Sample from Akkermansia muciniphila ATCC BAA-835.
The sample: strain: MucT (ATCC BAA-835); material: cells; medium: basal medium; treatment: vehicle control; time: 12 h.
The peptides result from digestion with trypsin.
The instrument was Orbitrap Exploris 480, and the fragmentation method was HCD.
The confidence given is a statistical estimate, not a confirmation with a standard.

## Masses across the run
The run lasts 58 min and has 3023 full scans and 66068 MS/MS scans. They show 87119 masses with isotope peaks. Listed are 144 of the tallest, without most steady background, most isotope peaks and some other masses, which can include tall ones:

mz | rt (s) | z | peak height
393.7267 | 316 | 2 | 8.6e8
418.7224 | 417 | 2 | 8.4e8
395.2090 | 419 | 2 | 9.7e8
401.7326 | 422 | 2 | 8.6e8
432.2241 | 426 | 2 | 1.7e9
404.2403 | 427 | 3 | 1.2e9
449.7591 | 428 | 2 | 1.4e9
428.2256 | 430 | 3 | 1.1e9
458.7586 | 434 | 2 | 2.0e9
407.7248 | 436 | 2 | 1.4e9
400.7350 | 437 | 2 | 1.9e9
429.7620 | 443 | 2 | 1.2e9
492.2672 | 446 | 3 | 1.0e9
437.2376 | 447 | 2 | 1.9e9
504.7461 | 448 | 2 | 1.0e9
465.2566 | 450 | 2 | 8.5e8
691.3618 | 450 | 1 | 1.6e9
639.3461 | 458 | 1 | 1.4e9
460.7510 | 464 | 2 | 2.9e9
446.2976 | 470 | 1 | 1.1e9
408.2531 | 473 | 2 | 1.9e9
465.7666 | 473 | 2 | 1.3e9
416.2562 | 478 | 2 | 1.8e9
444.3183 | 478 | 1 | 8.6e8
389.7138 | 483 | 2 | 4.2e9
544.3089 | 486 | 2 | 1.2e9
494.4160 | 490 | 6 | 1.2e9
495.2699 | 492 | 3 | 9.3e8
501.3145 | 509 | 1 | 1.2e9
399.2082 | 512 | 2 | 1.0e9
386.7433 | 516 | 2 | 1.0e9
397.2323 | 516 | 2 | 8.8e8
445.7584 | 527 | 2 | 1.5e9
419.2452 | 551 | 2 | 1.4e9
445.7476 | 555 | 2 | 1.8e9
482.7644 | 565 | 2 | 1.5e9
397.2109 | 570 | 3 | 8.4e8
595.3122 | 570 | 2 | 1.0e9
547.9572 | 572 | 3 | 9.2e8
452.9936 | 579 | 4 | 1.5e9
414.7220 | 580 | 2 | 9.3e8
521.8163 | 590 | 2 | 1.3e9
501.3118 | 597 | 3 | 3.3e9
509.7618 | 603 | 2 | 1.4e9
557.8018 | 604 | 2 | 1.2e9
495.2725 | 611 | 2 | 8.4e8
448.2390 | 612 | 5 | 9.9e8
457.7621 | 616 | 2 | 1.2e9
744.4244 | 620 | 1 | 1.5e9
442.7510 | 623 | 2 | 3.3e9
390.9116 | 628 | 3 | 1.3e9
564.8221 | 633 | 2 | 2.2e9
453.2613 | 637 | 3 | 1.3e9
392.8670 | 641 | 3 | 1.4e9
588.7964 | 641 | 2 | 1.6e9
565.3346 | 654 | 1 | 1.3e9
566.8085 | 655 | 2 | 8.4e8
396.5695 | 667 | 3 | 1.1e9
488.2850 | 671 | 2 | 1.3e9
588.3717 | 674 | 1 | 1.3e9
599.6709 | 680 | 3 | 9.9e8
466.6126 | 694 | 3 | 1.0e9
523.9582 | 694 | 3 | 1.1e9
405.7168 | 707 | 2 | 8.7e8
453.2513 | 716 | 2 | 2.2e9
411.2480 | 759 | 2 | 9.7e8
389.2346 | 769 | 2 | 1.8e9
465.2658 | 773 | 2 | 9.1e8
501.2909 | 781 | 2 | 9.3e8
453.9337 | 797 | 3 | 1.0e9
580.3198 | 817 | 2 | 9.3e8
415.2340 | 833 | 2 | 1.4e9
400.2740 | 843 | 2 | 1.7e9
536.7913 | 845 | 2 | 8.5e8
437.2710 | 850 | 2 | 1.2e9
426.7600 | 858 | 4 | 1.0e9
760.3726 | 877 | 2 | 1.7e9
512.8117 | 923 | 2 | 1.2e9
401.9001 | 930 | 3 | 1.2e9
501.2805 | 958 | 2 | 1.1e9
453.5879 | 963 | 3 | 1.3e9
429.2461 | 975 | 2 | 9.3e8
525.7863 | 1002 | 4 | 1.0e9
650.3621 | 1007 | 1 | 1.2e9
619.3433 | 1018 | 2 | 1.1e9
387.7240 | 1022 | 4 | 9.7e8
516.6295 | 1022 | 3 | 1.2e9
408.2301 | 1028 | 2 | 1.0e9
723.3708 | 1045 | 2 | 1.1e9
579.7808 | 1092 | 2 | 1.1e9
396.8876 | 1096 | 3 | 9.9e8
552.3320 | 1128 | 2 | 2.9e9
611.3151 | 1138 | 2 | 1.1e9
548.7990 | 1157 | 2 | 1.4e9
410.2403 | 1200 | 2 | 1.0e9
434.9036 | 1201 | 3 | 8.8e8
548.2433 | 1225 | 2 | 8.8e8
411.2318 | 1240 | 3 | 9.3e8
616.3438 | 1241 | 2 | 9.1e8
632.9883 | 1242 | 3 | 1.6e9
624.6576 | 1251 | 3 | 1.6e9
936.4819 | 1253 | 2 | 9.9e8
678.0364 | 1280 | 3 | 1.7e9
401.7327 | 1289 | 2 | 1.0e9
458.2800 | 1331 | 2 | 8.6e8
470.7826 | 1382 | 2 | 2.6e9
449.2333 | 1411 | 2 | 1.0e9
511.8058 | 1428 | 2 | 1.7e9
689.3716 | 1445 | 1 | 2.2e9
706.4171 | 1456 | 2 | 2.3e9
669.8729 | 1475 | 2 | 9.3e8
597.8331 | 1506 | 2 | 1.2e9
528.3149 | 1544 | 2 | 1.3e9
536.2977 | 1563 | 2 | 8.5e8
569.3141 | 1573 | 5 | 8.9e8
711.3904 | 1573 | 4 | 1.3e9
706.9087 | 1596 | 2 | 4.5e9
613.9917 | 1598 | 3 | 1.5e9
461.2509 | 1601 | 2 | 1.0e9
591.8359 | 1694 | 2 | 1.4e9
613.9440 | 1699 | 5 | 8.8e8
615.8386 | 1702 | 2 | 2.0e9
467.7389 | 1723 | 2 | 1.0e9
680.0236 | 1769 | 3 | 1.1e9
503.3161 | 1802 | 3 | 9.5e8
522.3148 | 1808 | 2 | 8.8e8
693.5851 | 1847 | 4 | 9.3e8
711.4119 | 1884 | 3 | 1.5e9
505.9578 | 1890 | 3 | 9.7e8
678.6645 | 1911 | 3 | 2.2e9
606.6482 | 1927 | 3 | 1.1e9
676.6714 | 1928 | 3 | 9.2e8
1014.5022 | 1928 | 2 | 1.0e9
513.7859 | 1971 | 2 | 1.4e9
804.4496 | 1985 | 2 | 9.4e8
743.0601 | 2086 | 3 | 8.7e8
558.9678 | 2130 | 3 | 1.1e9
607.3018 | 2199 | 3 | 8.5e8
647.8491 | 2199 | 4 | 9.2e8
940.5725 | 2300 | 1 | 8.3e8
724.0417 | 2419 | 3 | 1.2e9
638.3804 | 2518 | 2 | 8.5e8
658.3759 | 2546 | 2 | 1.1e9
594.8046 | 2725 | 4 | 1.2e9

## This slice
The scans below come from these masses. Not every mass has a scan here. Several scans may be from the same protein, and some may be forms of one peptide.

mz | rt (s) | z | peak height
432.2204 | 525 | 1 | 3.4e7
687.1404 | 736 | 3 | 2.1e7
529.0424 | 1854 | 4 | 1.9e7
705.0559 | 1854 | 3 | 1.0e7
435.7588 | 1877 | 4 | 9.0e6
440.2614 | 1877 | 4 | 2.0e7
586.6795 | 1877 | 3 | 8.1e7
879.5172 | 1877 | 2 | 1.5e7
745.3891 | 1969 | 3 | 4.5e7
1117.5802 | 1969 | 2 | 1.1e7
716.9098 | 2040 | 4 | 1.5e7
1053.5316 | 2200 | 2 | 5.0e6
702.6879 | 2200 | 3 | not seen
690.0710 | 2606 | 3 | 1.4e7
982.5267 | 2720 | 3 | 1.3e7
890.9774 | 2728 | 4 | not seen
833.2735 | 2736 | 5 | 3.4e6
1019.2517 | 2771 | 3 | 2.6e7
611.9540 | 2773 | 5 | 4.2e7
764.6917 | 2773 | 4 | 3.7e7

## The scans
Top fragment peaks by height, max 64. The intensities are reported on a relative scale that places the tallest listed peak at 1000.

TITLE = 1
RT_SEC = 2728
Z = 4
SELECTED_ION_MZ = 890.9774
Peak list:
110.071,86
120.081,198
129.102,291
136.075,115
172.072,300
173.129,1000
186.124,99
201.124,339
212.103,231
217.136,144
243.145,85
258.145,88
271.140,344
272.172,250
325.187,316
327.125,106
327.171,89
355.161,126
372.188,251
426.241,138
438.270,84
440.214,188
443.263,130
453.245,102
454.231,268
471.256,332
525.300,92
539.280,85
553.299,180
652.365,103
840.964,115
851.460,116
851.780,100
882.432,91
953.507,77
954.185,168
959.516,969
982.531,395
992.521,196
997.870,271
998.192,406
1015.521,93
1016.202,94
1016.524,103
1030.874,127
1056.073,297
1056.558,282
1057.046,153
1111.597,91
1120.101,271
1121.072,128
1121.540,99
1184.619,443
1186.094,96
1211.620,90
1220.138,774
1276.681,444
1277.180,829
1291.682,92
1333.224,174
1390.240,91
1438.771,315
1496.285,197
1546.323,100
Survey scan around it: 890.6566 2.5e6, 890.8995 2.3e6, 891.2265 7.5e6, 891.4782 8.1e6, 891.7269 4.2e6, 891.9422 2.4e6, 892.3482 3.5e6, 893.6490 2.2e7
Plausible peptides: {"SIGNVVDPNLLAEQFGPEPVRYYLVRDITTGK": "90%"}
Interpreted peaks: 120.081 Imm-F, 129.102 y1-H2O, 136.075 Imm-Y, 172.072 internal GN, 173.129 a2, 186.124 y2-H2O, 201.124 b2, 212.103 internal PN, 258.145 b3, 271.140 internal GNV, 325.187 internal PNL, 355.161 b4-NH3, 372.188 b4, 438.270 internal PNLL, 440.214 internal DPNL, 443.263 a5, 453.245 b5-H2O, 454.231 b5-NH3, 471.256 b5, 553.299 b6-NH3, 851.460 y22+++, 959.516 y25+++, 982.531 y17++, 997.870 y26+++, 1030.874 y27+++, 1056.073 y18++, 1111.597 y19-NH3++, 1120.101 y19++, 1184.619 y20++, 1211.620 y21-NH3++, 1220.138 y21++, 1276.681 y22++, 1277.180 y22++ iso1, 1333.224 y23++, 1390.240 y24++, 1438.771 y25++, 1496.285 y26++

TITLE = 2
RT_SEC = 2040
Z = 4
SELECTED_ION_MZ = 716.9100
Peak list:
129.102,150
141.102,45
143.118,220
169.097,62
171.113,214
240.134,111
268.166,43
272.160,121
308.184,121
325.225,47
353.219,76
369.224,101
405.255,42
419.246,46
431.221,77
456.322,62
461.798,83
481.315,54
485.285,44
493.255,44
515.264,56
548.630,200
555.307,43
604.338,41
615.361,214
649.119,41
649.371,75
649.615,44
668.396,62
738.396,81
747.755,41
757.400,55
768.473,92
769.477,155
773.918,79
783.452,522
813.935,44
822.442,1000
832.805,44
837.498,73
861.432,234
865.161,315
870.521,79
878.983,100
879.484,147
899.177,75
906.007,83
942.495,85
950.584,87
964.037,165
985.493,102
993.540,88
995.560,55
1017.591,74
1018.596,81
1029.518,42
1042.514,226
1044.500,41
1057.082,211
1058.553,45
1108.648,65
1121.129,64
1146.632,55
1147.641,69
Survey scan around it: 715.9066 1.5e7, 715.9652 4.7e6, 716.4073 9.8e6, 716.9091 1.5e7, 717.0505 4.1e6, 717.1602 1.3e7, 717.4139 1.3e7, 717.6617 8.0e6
Plausible peptides: {"GLTPAALKWGILPAGHRINDPAPVFPR": "99%"}
Interpreted peaks: 141.102 internal PA-CO, 143.118 a2, 169.097 internal PA, 171.113 b2, 240.134 internal PAA, 268.166 internal APV, 272.160 b3, 308.184 y5++, 353.219 internal PAAL, 481.315 internal PAALK, 485.285 internal LKWG, 548.630 y15+++, 615.361 y5, 649.119 y24++++, 649.371 y24++++ iso1, 738.396 y13++, 747.755 y20+++, 773.918 y14++, 783.452 y7, 813.935 y15-NH3++, 822.442 y15++, 832.805 y23+++, 865.161 b25+++, 878.983 y16++, 879.484 y16++ iso1, 964.037 y18++, 995.560 b10, 1057.082 y19++, 1108.648 b11, 1121.129 y20++
Likely also present: KITIPDPNNIGPMTTWPPR/3 at m/z 716.72, with 369.224 y3, 555.307 y4, 668.396 b6, 757.400 y6, 985.493 y8, 993.540 b9, 1042.514 y9

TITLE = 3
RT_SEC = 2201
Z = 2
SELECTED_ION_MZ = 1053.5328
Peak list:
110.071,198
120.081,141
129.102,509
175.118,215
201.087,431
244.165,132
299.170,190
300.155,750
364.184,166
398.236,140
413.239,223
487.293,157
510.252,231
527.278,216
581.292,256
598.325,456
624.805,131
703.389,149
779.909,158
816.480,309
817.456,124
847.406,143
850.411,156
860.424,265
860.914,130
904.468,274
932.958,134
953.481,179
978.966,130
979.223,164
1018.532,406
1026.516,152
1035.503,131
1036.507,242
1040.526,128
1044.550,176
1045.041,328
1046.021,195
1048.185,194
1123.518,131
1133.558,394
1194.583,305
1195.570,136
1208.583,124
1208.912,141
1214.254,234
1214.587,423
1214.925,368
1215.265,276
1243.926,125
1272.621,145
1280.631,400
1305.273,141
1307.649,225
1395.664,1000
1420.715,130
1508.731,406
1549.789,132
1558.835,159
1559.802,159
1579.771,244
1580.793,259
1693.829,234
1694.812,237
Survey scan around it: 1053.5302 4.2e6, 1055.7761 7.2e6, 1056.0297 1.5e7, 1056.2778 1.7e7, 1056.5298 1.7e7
Plausible peptides: {"AEVLNAIDFDSDLCISRPK": "99%"}
Interpreted peaks: 120.081 Imm-F, 129.102 y1-H2O, 201.087 b2, 244.165 y2, 299.170 internal LNA, 300.155 b3, 398.236 internal VLNA, 413.239 b4, 487.293 y4, 510.252 b5-NH3, 527.278 b5, 581.292 b6-NH3, 598.325 b6, 703.389 y6, 816.480 y7, 847.406 y15++, 953.481 y17++, 1018.532 y9, 1133.558 y10, 1280.631 y11, 1395.664 y12, 1508.731 y13, 1579.771 y14, 1693.829 y15

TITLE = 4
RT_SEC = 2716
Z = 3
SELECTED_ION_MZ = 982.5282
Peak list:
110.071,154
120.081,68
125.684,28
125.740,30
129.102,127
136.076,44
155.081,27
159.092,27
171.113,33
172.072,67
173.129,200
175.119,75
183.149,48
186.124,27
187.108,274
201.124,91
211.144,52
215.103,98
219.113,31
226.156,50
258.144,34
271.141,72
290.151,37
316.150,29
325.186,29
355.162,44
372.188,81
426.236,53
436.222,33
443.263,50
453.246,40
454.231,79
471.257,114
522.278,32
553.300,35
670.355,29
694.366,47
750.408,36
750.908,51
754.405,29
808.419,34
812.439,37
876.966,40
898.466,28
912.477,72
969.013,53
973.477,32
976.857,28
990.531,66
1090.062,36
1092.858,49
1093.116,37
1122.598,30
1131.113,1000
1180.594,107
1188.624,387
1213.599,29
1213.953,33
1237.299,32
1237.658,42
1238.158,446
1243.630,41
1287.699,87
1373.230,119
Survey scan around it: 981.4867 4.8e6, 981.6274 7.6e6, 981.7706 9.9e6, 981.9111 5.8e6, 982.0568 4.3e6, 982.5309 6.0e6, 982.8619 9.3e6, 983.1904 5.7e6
Relative to scan 1, this peptide measures about 615.32 Da lighter. The peaks in common include that scan's b2, b3, b4 and b5. Moved by the same mass, divided by the ion's charge: scan 1's y19++ to 812.439 (y13++ here), y20++ to 876.966 (y14++ here), y21++ to 912.477 (y15++ here), y22++ to 969.013 (y16++ here), y25++ to 1131.113 (y19++ here).
Plausible peptides: {"SIGNVVDPNLLAEQFGPEPVRYYLVR": "90%"}
Interpreted peaks: 120.081 Imm-F, 136.076 Imm-Y, 155.081 internal GP, 171.113 internal IG, 172.072 internal GN, 173.129 a2, 175.119 y1, 187.108 internal VD-CO, 201.124 b2, 215.103 internal VD, 258.144 b3, 271.141 internal GNV, 325.186 internal PNL, 355.162 b4-NH3, 372.188 b4, 443.263 a5, 453.246 b5-H2O, 454.231 b5-NH3, 471.257 b5, 553.300 b6-NH3, 812.439 y13++, 876.966 y14++, 912.477 y15++, 969.013 y16++, 976.857 precursor-NH3+++, 1131.113 y19++, 1188.624 y20++, 1238.158 y21++, 1287.699 y22++, 1373.230 y24++

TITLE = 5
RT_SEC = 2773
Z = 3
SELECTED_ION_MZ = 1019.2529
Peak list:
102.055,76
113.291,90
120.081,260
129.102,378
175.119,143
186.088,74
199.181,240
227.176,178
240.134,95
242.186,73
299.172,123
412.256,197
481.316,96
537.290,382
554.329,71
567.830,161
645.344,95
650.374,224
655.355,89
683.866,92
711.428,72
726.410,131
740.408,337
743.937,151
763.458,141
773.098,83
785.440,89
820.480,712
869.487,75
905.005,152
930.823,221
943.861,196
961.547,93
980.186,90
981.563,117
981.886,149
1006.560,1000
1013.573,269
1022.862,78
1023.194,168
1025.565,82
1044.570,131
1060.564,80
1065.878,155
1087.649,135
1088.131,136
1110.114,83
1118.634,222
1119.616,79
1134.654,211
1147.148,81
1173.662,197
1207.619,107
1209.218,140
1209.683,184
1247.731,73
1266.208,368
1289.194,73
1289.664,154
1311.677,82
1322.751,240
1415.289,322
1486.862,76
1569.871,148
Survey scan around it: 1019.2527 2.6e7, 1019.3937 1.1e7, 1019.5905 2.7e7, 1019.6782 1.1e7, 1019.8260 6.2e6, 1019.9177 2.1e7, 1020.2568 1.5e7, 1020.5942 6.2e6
Plausible peptides: {"ILGQLNAGDLFRGLTPAALKWGILPAGHR": "99%"}
Interpreted peaks: 120.081 Imm-F, 175.119 y1, 186.088 internal GQ, 199.181 a2, 227.176 b2, 240.134 internal PAA, 242.186 internal LK, 299.172 internal LGQ, 412.256 b4, 481.316 internal PAALK, 537.290 y5, 567.830 y10++, 650.374 y6, 726.410 b14-NH3++, 743.937 y14++, 763.458 y7, 785.440 b15++, 820.480 y8, 869.487 b17++, 905.005 b18++, 943.861 y27+++, 961.547 b19++, 1006.560 y9, 1013.573 precursor-NH3+++, 1087.649 y20++, 1110.114 b21-NH3++, 1118.634 b21++, 1134.654 y10, 1147.148 b22++, 1173.662 y22++, 1247.731 y11, 1266.208 y24++, 1322.751 y25++, 1415.289 y27++, 1486.862 y14, 1569.871 b15

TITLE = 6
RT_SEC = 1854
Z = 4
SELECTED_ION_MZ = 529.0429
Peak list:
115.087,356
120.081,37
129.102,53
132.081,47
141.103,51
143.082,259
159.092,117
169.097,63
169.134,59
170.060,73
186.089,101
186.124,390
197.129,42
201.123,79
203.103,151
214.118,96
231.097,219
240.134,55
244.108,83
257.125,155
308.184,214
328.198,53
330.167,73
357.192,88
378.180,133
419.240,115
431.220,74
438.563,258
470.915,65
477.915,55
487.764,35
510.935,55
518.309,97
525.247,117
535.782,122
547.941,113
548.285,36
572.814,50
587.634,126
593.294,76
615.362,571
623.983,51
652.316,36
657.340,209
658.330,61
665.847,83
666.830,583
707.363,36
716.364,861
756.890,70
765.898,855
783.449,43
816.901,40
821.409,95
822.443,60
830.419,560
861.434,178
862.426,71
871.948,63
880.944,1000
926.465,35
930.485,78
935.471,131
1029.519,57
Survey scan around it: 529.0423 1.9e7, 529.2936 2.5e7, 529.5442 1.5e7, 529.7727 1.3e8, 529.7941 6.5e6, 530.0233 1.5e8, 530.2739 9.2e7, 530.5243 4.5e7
Compared with scan 2, this peptide measures about 751.47 Da lighter. Shared peaks include that scan's y5, y5++, y7 and y15++.
Plausible peptides: {"WGILPAGHRINDPAPVFPR": "90%"}
Interpreted peaks: 120.081 Imm-F, 159.092 Imm-W, 244.108 b2, 308.184 y5++, 357.192 b3, 419.240 y3, 518.309 y4, 615.362 y5, 657.340 b12-NH3++, 783.449 y7, 822.443 y15++

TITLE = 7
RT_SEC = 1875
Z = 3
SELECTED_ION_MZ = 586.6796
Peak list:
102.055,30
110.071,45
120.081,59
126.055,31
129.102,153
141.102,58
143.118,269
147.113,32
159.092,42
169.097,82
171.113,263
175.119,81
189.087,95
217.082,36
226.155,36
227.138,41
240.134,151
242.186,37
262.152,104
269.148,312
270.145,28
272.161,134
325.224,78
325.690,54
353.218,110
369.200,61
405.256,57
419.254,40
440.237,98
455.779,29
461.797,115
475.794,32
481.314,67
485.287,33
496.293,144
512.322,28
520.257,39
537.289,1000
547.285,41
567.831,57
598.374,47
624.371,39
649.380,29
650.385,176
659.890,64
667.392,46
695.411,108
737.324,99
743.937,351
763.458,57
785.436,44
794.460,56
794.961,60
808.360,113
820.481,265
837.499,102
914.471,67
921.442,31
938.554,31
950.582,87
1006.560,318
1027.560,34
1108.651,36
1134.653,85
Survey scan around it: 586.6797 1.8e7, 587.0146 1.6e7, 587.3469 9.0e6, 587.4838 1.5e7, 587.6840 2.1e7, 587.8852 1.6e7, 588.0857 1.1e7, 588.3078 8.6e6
Relative to scan 2, this peptide measures about 1106.59 Da lighter. The peaks in common include scan 2's b2, b3 and b11. Shifted by that mass, divided by the ion's charge: that scan's y15++ to 269.148 (y5++ here), y16++ to 325.690 (y6++ here), y20++ to 567.831 (y10++ here).
Plausible peptides: {"GLTPAALKWGILPAGHR": "99%"}
Interpreted peaks: 110.071 Imm-H, 141.102 internal PA-CO, 143.118 a2, 159.092 Imm-W, 169.097 internal PA, 171.113 b2, 175.119 y1, 240.134 internal PAA, 242.186 internal LK, 269.148 y5++, 270.145 internal TPA, 272.161 b3, 325.690 y6++, 353.218 internal PAAL, 369.200 y3, 440.237 y4, 481.314 internal PAALK, 485.287 internal LKWG, 496.293 y14+++, 520.257 y5-NH3, 537.289 y5, 567.831 y10++, 624.371 b7, 667.392 internal PAALKW, 695.411 b14++, 743.937 y14++, 763.458 y7, 794.460 y15++, 794.961 y15++ iso1, 820.481 y8, 938.554 b9, 1006.560 y9, 1108.651 b11, 1134.653 y10
Likely also present: SEEQHGSEENGGIRINKFLASCGIDSR/5 at m/z 587.48, with 217.082 b2, 262.152 y2, 547.285 y5, 737.324 y7, 808.360 y8, 921.442 y9

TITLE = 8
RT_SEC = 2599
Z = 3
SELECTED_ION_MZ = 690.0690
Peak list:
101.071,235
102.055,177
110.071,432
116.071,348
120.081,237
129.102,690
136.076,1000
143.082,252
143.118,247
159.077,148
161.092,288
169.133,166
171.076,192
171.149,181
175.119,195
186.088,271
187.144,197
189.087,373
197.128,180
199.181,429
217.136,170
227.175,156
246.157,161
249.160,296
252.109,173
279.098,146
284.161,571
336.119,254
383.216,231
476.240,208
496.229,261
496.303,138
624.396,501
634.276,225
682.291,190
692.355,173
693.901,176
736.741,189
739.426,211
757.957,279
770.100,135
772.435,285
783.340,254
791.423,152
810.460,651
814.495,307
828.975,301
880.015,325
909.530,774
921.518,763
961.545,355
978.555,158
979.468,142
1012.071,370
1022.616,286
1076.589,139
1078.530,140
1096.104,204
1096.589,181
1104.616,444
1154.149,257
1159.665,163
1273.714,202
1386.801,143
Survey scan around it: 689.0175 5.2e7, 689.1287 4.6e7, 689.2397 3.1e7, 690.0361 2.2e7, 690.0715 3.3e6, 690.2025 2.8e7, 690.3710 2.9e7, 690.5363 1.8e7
Relative to scan 5, this peptide measures about 987.55 Da lighter. Shared peaks include scan 5's b2 and b19++. Shifted by that mass, divided by the ion's charge: that scan's y24++ to 772.435 (y15++ here), y25++ to 828.975 (y16++ here), y27++ to 921.518 (y18++ here).
Plausible peptides: {"ILGQLNAGDLFRGLTPAALK": "60%"}
Interpreted peaks: 101.071 Imm-Q, 120.081 Imm-F, 129.102 y1-H2O, 199.181 a2, 227.175 b2, 772.435 y15++, 828.975 y16++, 921.518 y18++, 961.545 b19++

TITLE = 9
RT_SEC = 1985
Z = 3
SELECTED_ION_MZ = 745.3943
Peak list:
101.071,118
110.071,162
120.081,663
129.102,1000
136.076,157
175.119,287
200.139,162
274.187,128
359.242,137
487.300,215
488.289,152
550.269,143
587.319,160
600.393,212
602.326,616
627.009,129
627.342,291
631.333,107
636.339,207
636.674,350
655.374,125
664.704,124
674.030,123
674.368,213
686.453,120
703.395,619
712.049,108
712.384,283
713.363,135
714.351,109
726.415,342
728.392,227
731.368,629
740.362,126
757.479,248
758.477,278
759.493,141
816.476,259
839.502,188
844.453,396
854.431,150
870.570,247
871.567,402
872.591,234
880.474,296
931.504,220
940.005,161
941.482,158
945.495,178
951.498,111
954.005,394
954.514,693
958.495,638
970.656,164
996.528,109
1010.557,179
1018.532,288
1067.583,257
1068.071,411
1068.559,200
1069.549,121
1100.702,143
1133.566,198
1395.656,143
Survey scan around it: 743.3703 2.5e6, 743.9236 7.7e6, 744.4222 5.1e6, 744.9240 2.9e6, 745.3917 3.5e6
Relative to scan 3, this peptide measures about 128.11 Da heavier. Shared peaks include that scan's y4, y6, y7, y9, y10 and y12. Shifted by that mass: that scan's b5 to 655.374 (b6 here).
Plausible peptides: {"KAEVLNAIDFDSDLCISRPK": "90%"}
Interpreted peaks: 120.081 Imm-F, 129.102 y1-H2O, 200.139 b2, 487.300 y4, 600.393 y5, 655.374 b6, 703.395 y6, 726.415 b7, 816.476 y7, 839.502 b8, 931.504 y8, 954.514 b9, 1018.532 y9, 1133.566 y10, 1395.656 y12

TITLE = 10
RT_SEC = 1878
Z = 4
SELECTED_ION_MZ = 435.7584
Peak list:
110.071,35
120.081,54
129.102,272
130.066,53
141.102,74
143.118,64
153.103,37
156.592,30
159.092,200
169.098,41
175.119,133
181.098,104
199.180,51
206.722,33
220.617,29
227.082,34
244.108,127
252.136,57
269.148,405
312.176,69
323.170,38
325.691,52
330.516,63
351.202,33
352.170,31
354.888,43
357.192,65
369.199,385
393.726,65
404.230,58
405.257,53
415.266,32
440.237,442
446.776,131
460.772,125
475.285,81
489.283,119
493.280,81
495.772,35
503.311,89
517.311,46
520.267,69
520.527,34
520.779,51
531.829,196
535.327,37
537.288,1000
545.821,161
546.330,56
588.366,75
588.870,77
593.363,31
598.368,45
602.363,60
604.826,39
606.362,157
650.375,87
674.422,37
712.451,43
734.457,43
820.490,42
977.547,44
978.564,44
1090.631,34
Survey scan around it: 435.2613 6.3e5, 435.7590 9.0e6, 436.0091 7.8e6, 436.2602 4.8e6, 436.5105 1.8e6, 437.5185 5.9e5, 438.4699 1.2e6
Against scan 7, this peptide measures about 18.01 Da lighter. Shared peaks include scan 7's y1, y3, y4, y5, y5++, y6++ and y8. Moved by the same mass: that scan's b7 to 606.362, b11 to 1090.631.
Plausible peptides: {"GLT(-h2o)PAALKWGILPAGHR": "70%"}
Interpreted peaks: 110.071 Imm-H, 141.102 internal PA-CO, 143.118 a2, 153.103 b2-H2O, 156.592 y2++, 159.092 Imm-W, 169.098 internal PA, 175.119 y1, 181.098 internal T(-h2o)P, 244.108 internal WG, 252.136 internal T(-h2o)PA, 269.148 y5++, 312.176 y2, 323.170 internal T(-h2o)PAA, 325.691 y6++, 351.202 b4, 352.170 y3-NH3, 357.192 internal WGI, 369.199 y3, 404.230 b5-H2O, 440.237 y4, 460.772 b9++, 489.283 b10++, 493.280 b6, 520.267 y5-NH3, 537.288 y5, 545.821 b11++, 593.363 b12-H2O++, 602.363 b12++, 606.362 b7, 650.375 y6, 734.457 b8, 820.490 y8, 977.547 b10, 1090.631 b11

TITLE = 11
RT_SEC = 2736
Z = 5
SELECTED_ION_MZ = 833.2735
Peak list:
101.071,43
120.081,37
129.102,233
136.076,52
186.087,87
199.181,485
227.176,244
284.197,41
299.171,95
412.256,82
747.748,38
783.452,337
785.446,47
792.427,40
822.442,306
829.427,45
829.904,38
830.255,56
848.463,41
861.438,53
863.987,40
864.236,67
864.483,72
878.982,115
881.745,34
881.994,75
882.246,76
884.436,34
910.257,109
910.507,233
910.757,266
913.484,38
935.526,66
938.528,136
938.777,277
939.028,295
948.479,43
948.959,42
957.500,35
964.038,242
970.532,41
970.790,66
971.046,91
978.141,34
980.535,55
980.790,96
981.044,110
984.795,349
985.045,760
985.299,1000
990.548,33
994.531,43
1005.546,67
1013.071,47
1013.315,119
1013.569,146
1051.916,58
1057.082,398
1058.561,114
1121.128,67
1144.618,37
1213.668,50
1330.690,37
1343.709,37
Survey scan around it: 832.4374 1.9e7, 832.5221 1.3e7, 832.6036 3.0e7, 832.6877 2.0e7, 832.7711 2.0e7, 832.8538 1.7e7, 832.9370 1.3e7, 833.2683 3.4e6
Compared with scan 5, the neutral mass is about 1106.59 Da heavier. Recurring here: that scan's b2, b4 and b15++. Moved by the same mass, divided by the ion's charge: scan 5's y10++ to 1121.128 (y20++ here).
Plausible peptides: {"ILGQLNAGDLFRGLTPAALKWGILPAGHRINDPAPVFPR": "90%"}
Interpreted peaks: 101.071 Imm-Q, 120.081 Imm-F, 199.181 a2, 227.176 b2, 284.197 b3, 299.171 internal LGQ, 412.256 b4, 747.748 y20+++, 783.452 y7, 785.446 b15++, 822.442 y15++, 878.982 y16++, 935.526 y17++, 964.038 y18++, 1057.082 y19++, 1121.128 y20++

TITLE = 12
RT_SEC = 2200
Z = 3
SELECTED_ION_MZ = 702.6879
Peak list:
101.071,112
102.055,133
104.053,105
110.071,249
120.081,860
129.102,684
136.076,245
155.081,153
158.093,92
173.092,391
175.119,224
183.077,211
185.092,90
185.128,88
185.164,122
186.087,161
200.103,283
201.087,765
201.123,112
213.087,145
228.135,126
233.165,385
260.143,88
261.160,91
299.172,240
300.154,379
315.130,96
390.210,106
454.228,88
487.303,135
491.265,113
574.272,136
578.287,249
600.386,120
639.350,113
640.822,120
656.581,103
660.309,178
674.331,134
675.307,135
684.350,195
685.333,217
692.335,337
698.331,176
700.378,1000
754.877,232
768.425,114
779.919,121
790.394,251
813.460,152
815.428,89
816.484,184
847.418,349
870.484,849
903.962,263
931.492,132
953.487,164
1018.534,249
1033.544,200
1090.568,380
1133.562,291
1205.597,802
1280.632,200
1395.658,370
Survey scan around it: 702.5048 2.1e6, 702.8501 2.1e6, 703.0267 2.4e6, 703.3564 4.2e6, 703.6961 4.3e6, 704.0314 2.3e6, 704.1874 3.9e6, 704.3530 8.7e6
Same neutral mass as scan 3, in a different charge state and at about the same time. Recurring here: that scan's y4, y7, y9, y10, y11, y12, y15++ and y17++.
Plausible peptides: {"AEVLNAIDFDSDLCISRPK": "99%"}
Interpreted peaks: 102.055 Imm-E, 120.081 Imm-F, 129.102 y1-H2O, 173.092 a2, 183.077 b2-H2O, 201.087 b2, 299.172 internal LNA, 300.154 b3, 487.303 y4, 600.386 y5, 640.822 y11++, 698.331 y12++, 754.877 y13++, 790.394 y14++, 816.484 y7, 847.418 y15++, 903.962 y16++, 931.492 y8, 953.487 y17++, 1018.534 y9, 1133.562 y10, 1280.632 y11, 1395.658 y12

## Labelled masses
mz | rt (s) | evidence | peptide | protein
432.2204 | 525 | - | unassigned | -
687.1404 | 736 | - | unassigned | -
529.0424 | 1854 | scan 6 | WGILPAGHRINDPAPVFPR | Methionine--tRNA ligase (B2UPN4)
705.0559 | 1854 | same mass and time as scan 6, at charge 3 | WGILPAGHRINDPAPVFPR | Methionine--tRNA ligase (B2UPN4)
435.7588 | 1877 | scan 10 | GLT(-h2o)PAALKWGILPAGHR (uncertain) | Methionine--tRNA ligase (B2UPN4), if the peptide is right
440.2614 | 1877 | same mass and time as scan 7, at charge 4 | GLTPAALKWGILPAGHR | Methionine--tRNA ligase (B2UPN4)
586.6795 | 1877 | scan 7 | GLTPAALKWGILPAGHR | Methionine--tRNA ligase (B2UPN4)
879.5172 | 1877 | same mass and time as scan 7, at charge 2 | GLTPAALKWGILPAGHR | Methionine--tRNA ligase (B2UPN4)
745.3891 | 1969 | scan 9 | KAEVLNAIDFDSDLCISRPK | Methionine--tRNA ligase (B2UPN4)
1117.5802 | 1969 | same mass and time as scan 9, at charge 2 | KAEVLNAIDFDSDLCISRPK | Methionine--tRNA ligase (B2UPN4)
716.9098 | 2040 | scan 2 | GLTPAALKWGILPAGHRINDPAPVFPR | Methionine--tRNA ligase (B2UPN4)
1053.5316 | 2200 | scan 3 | AEVLNAIDFDSDLCISRPK | Methionine--tRNA ligase (B2UPN4)
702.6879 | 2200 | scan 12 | AEVLNAIDFDSDLCISRPK | Methionine--tRNA ligase (B2UPN4)
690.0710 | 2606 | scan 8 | ILGQLNAGDLFRGLTPAALK (uncertain) | Methionine--tRNA ligase (B2UPN4), if the peptide is right
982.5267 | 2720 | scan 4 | SIGNVVDPNLLAEQFGPEPVRYYLVR | Methionine--tRNA ligase (B2UPN4)
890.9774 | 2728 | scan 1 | SIGNVVDPNLLAEQFGPEPVRYYLVRDITTGK | Methionine--tRNA ligase (B2UPN4)
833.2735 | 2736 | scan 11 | ILGQLNAGDLFRGLTPAALKWGILPAGHRINDPAPVFPR | Methionine--tRNA ligase (B2UPN4)
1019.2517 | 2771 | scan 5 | ILGQLNAGDLFRGLTPAALKWGILPAGHR | Methionine--tRNA ligase (B2UPN4)
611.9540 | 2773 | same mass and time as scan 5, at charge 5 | ILGQLNAGDLFRGLTPAALKWGILPAGHR | Methionine--tRNA ligase (B2UPN4)
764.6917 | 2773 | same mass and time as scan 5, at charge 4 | ILGQLNAGDLFRGLTPAALKWGILPAGHR | Methionine--tRNA ligase (B2UPN4)

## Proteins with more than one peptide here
- Scans 1, 2, 3, 4, 5, 6, 7, 9, 11 and 12: 9 peptides of Methionine--tRNA ligase (Amuc_2103, B2UPN4). These scans cover residues 200-219, 320-351 and 490-528 of its 550 residues. Scans 8 and 10 may belong here too.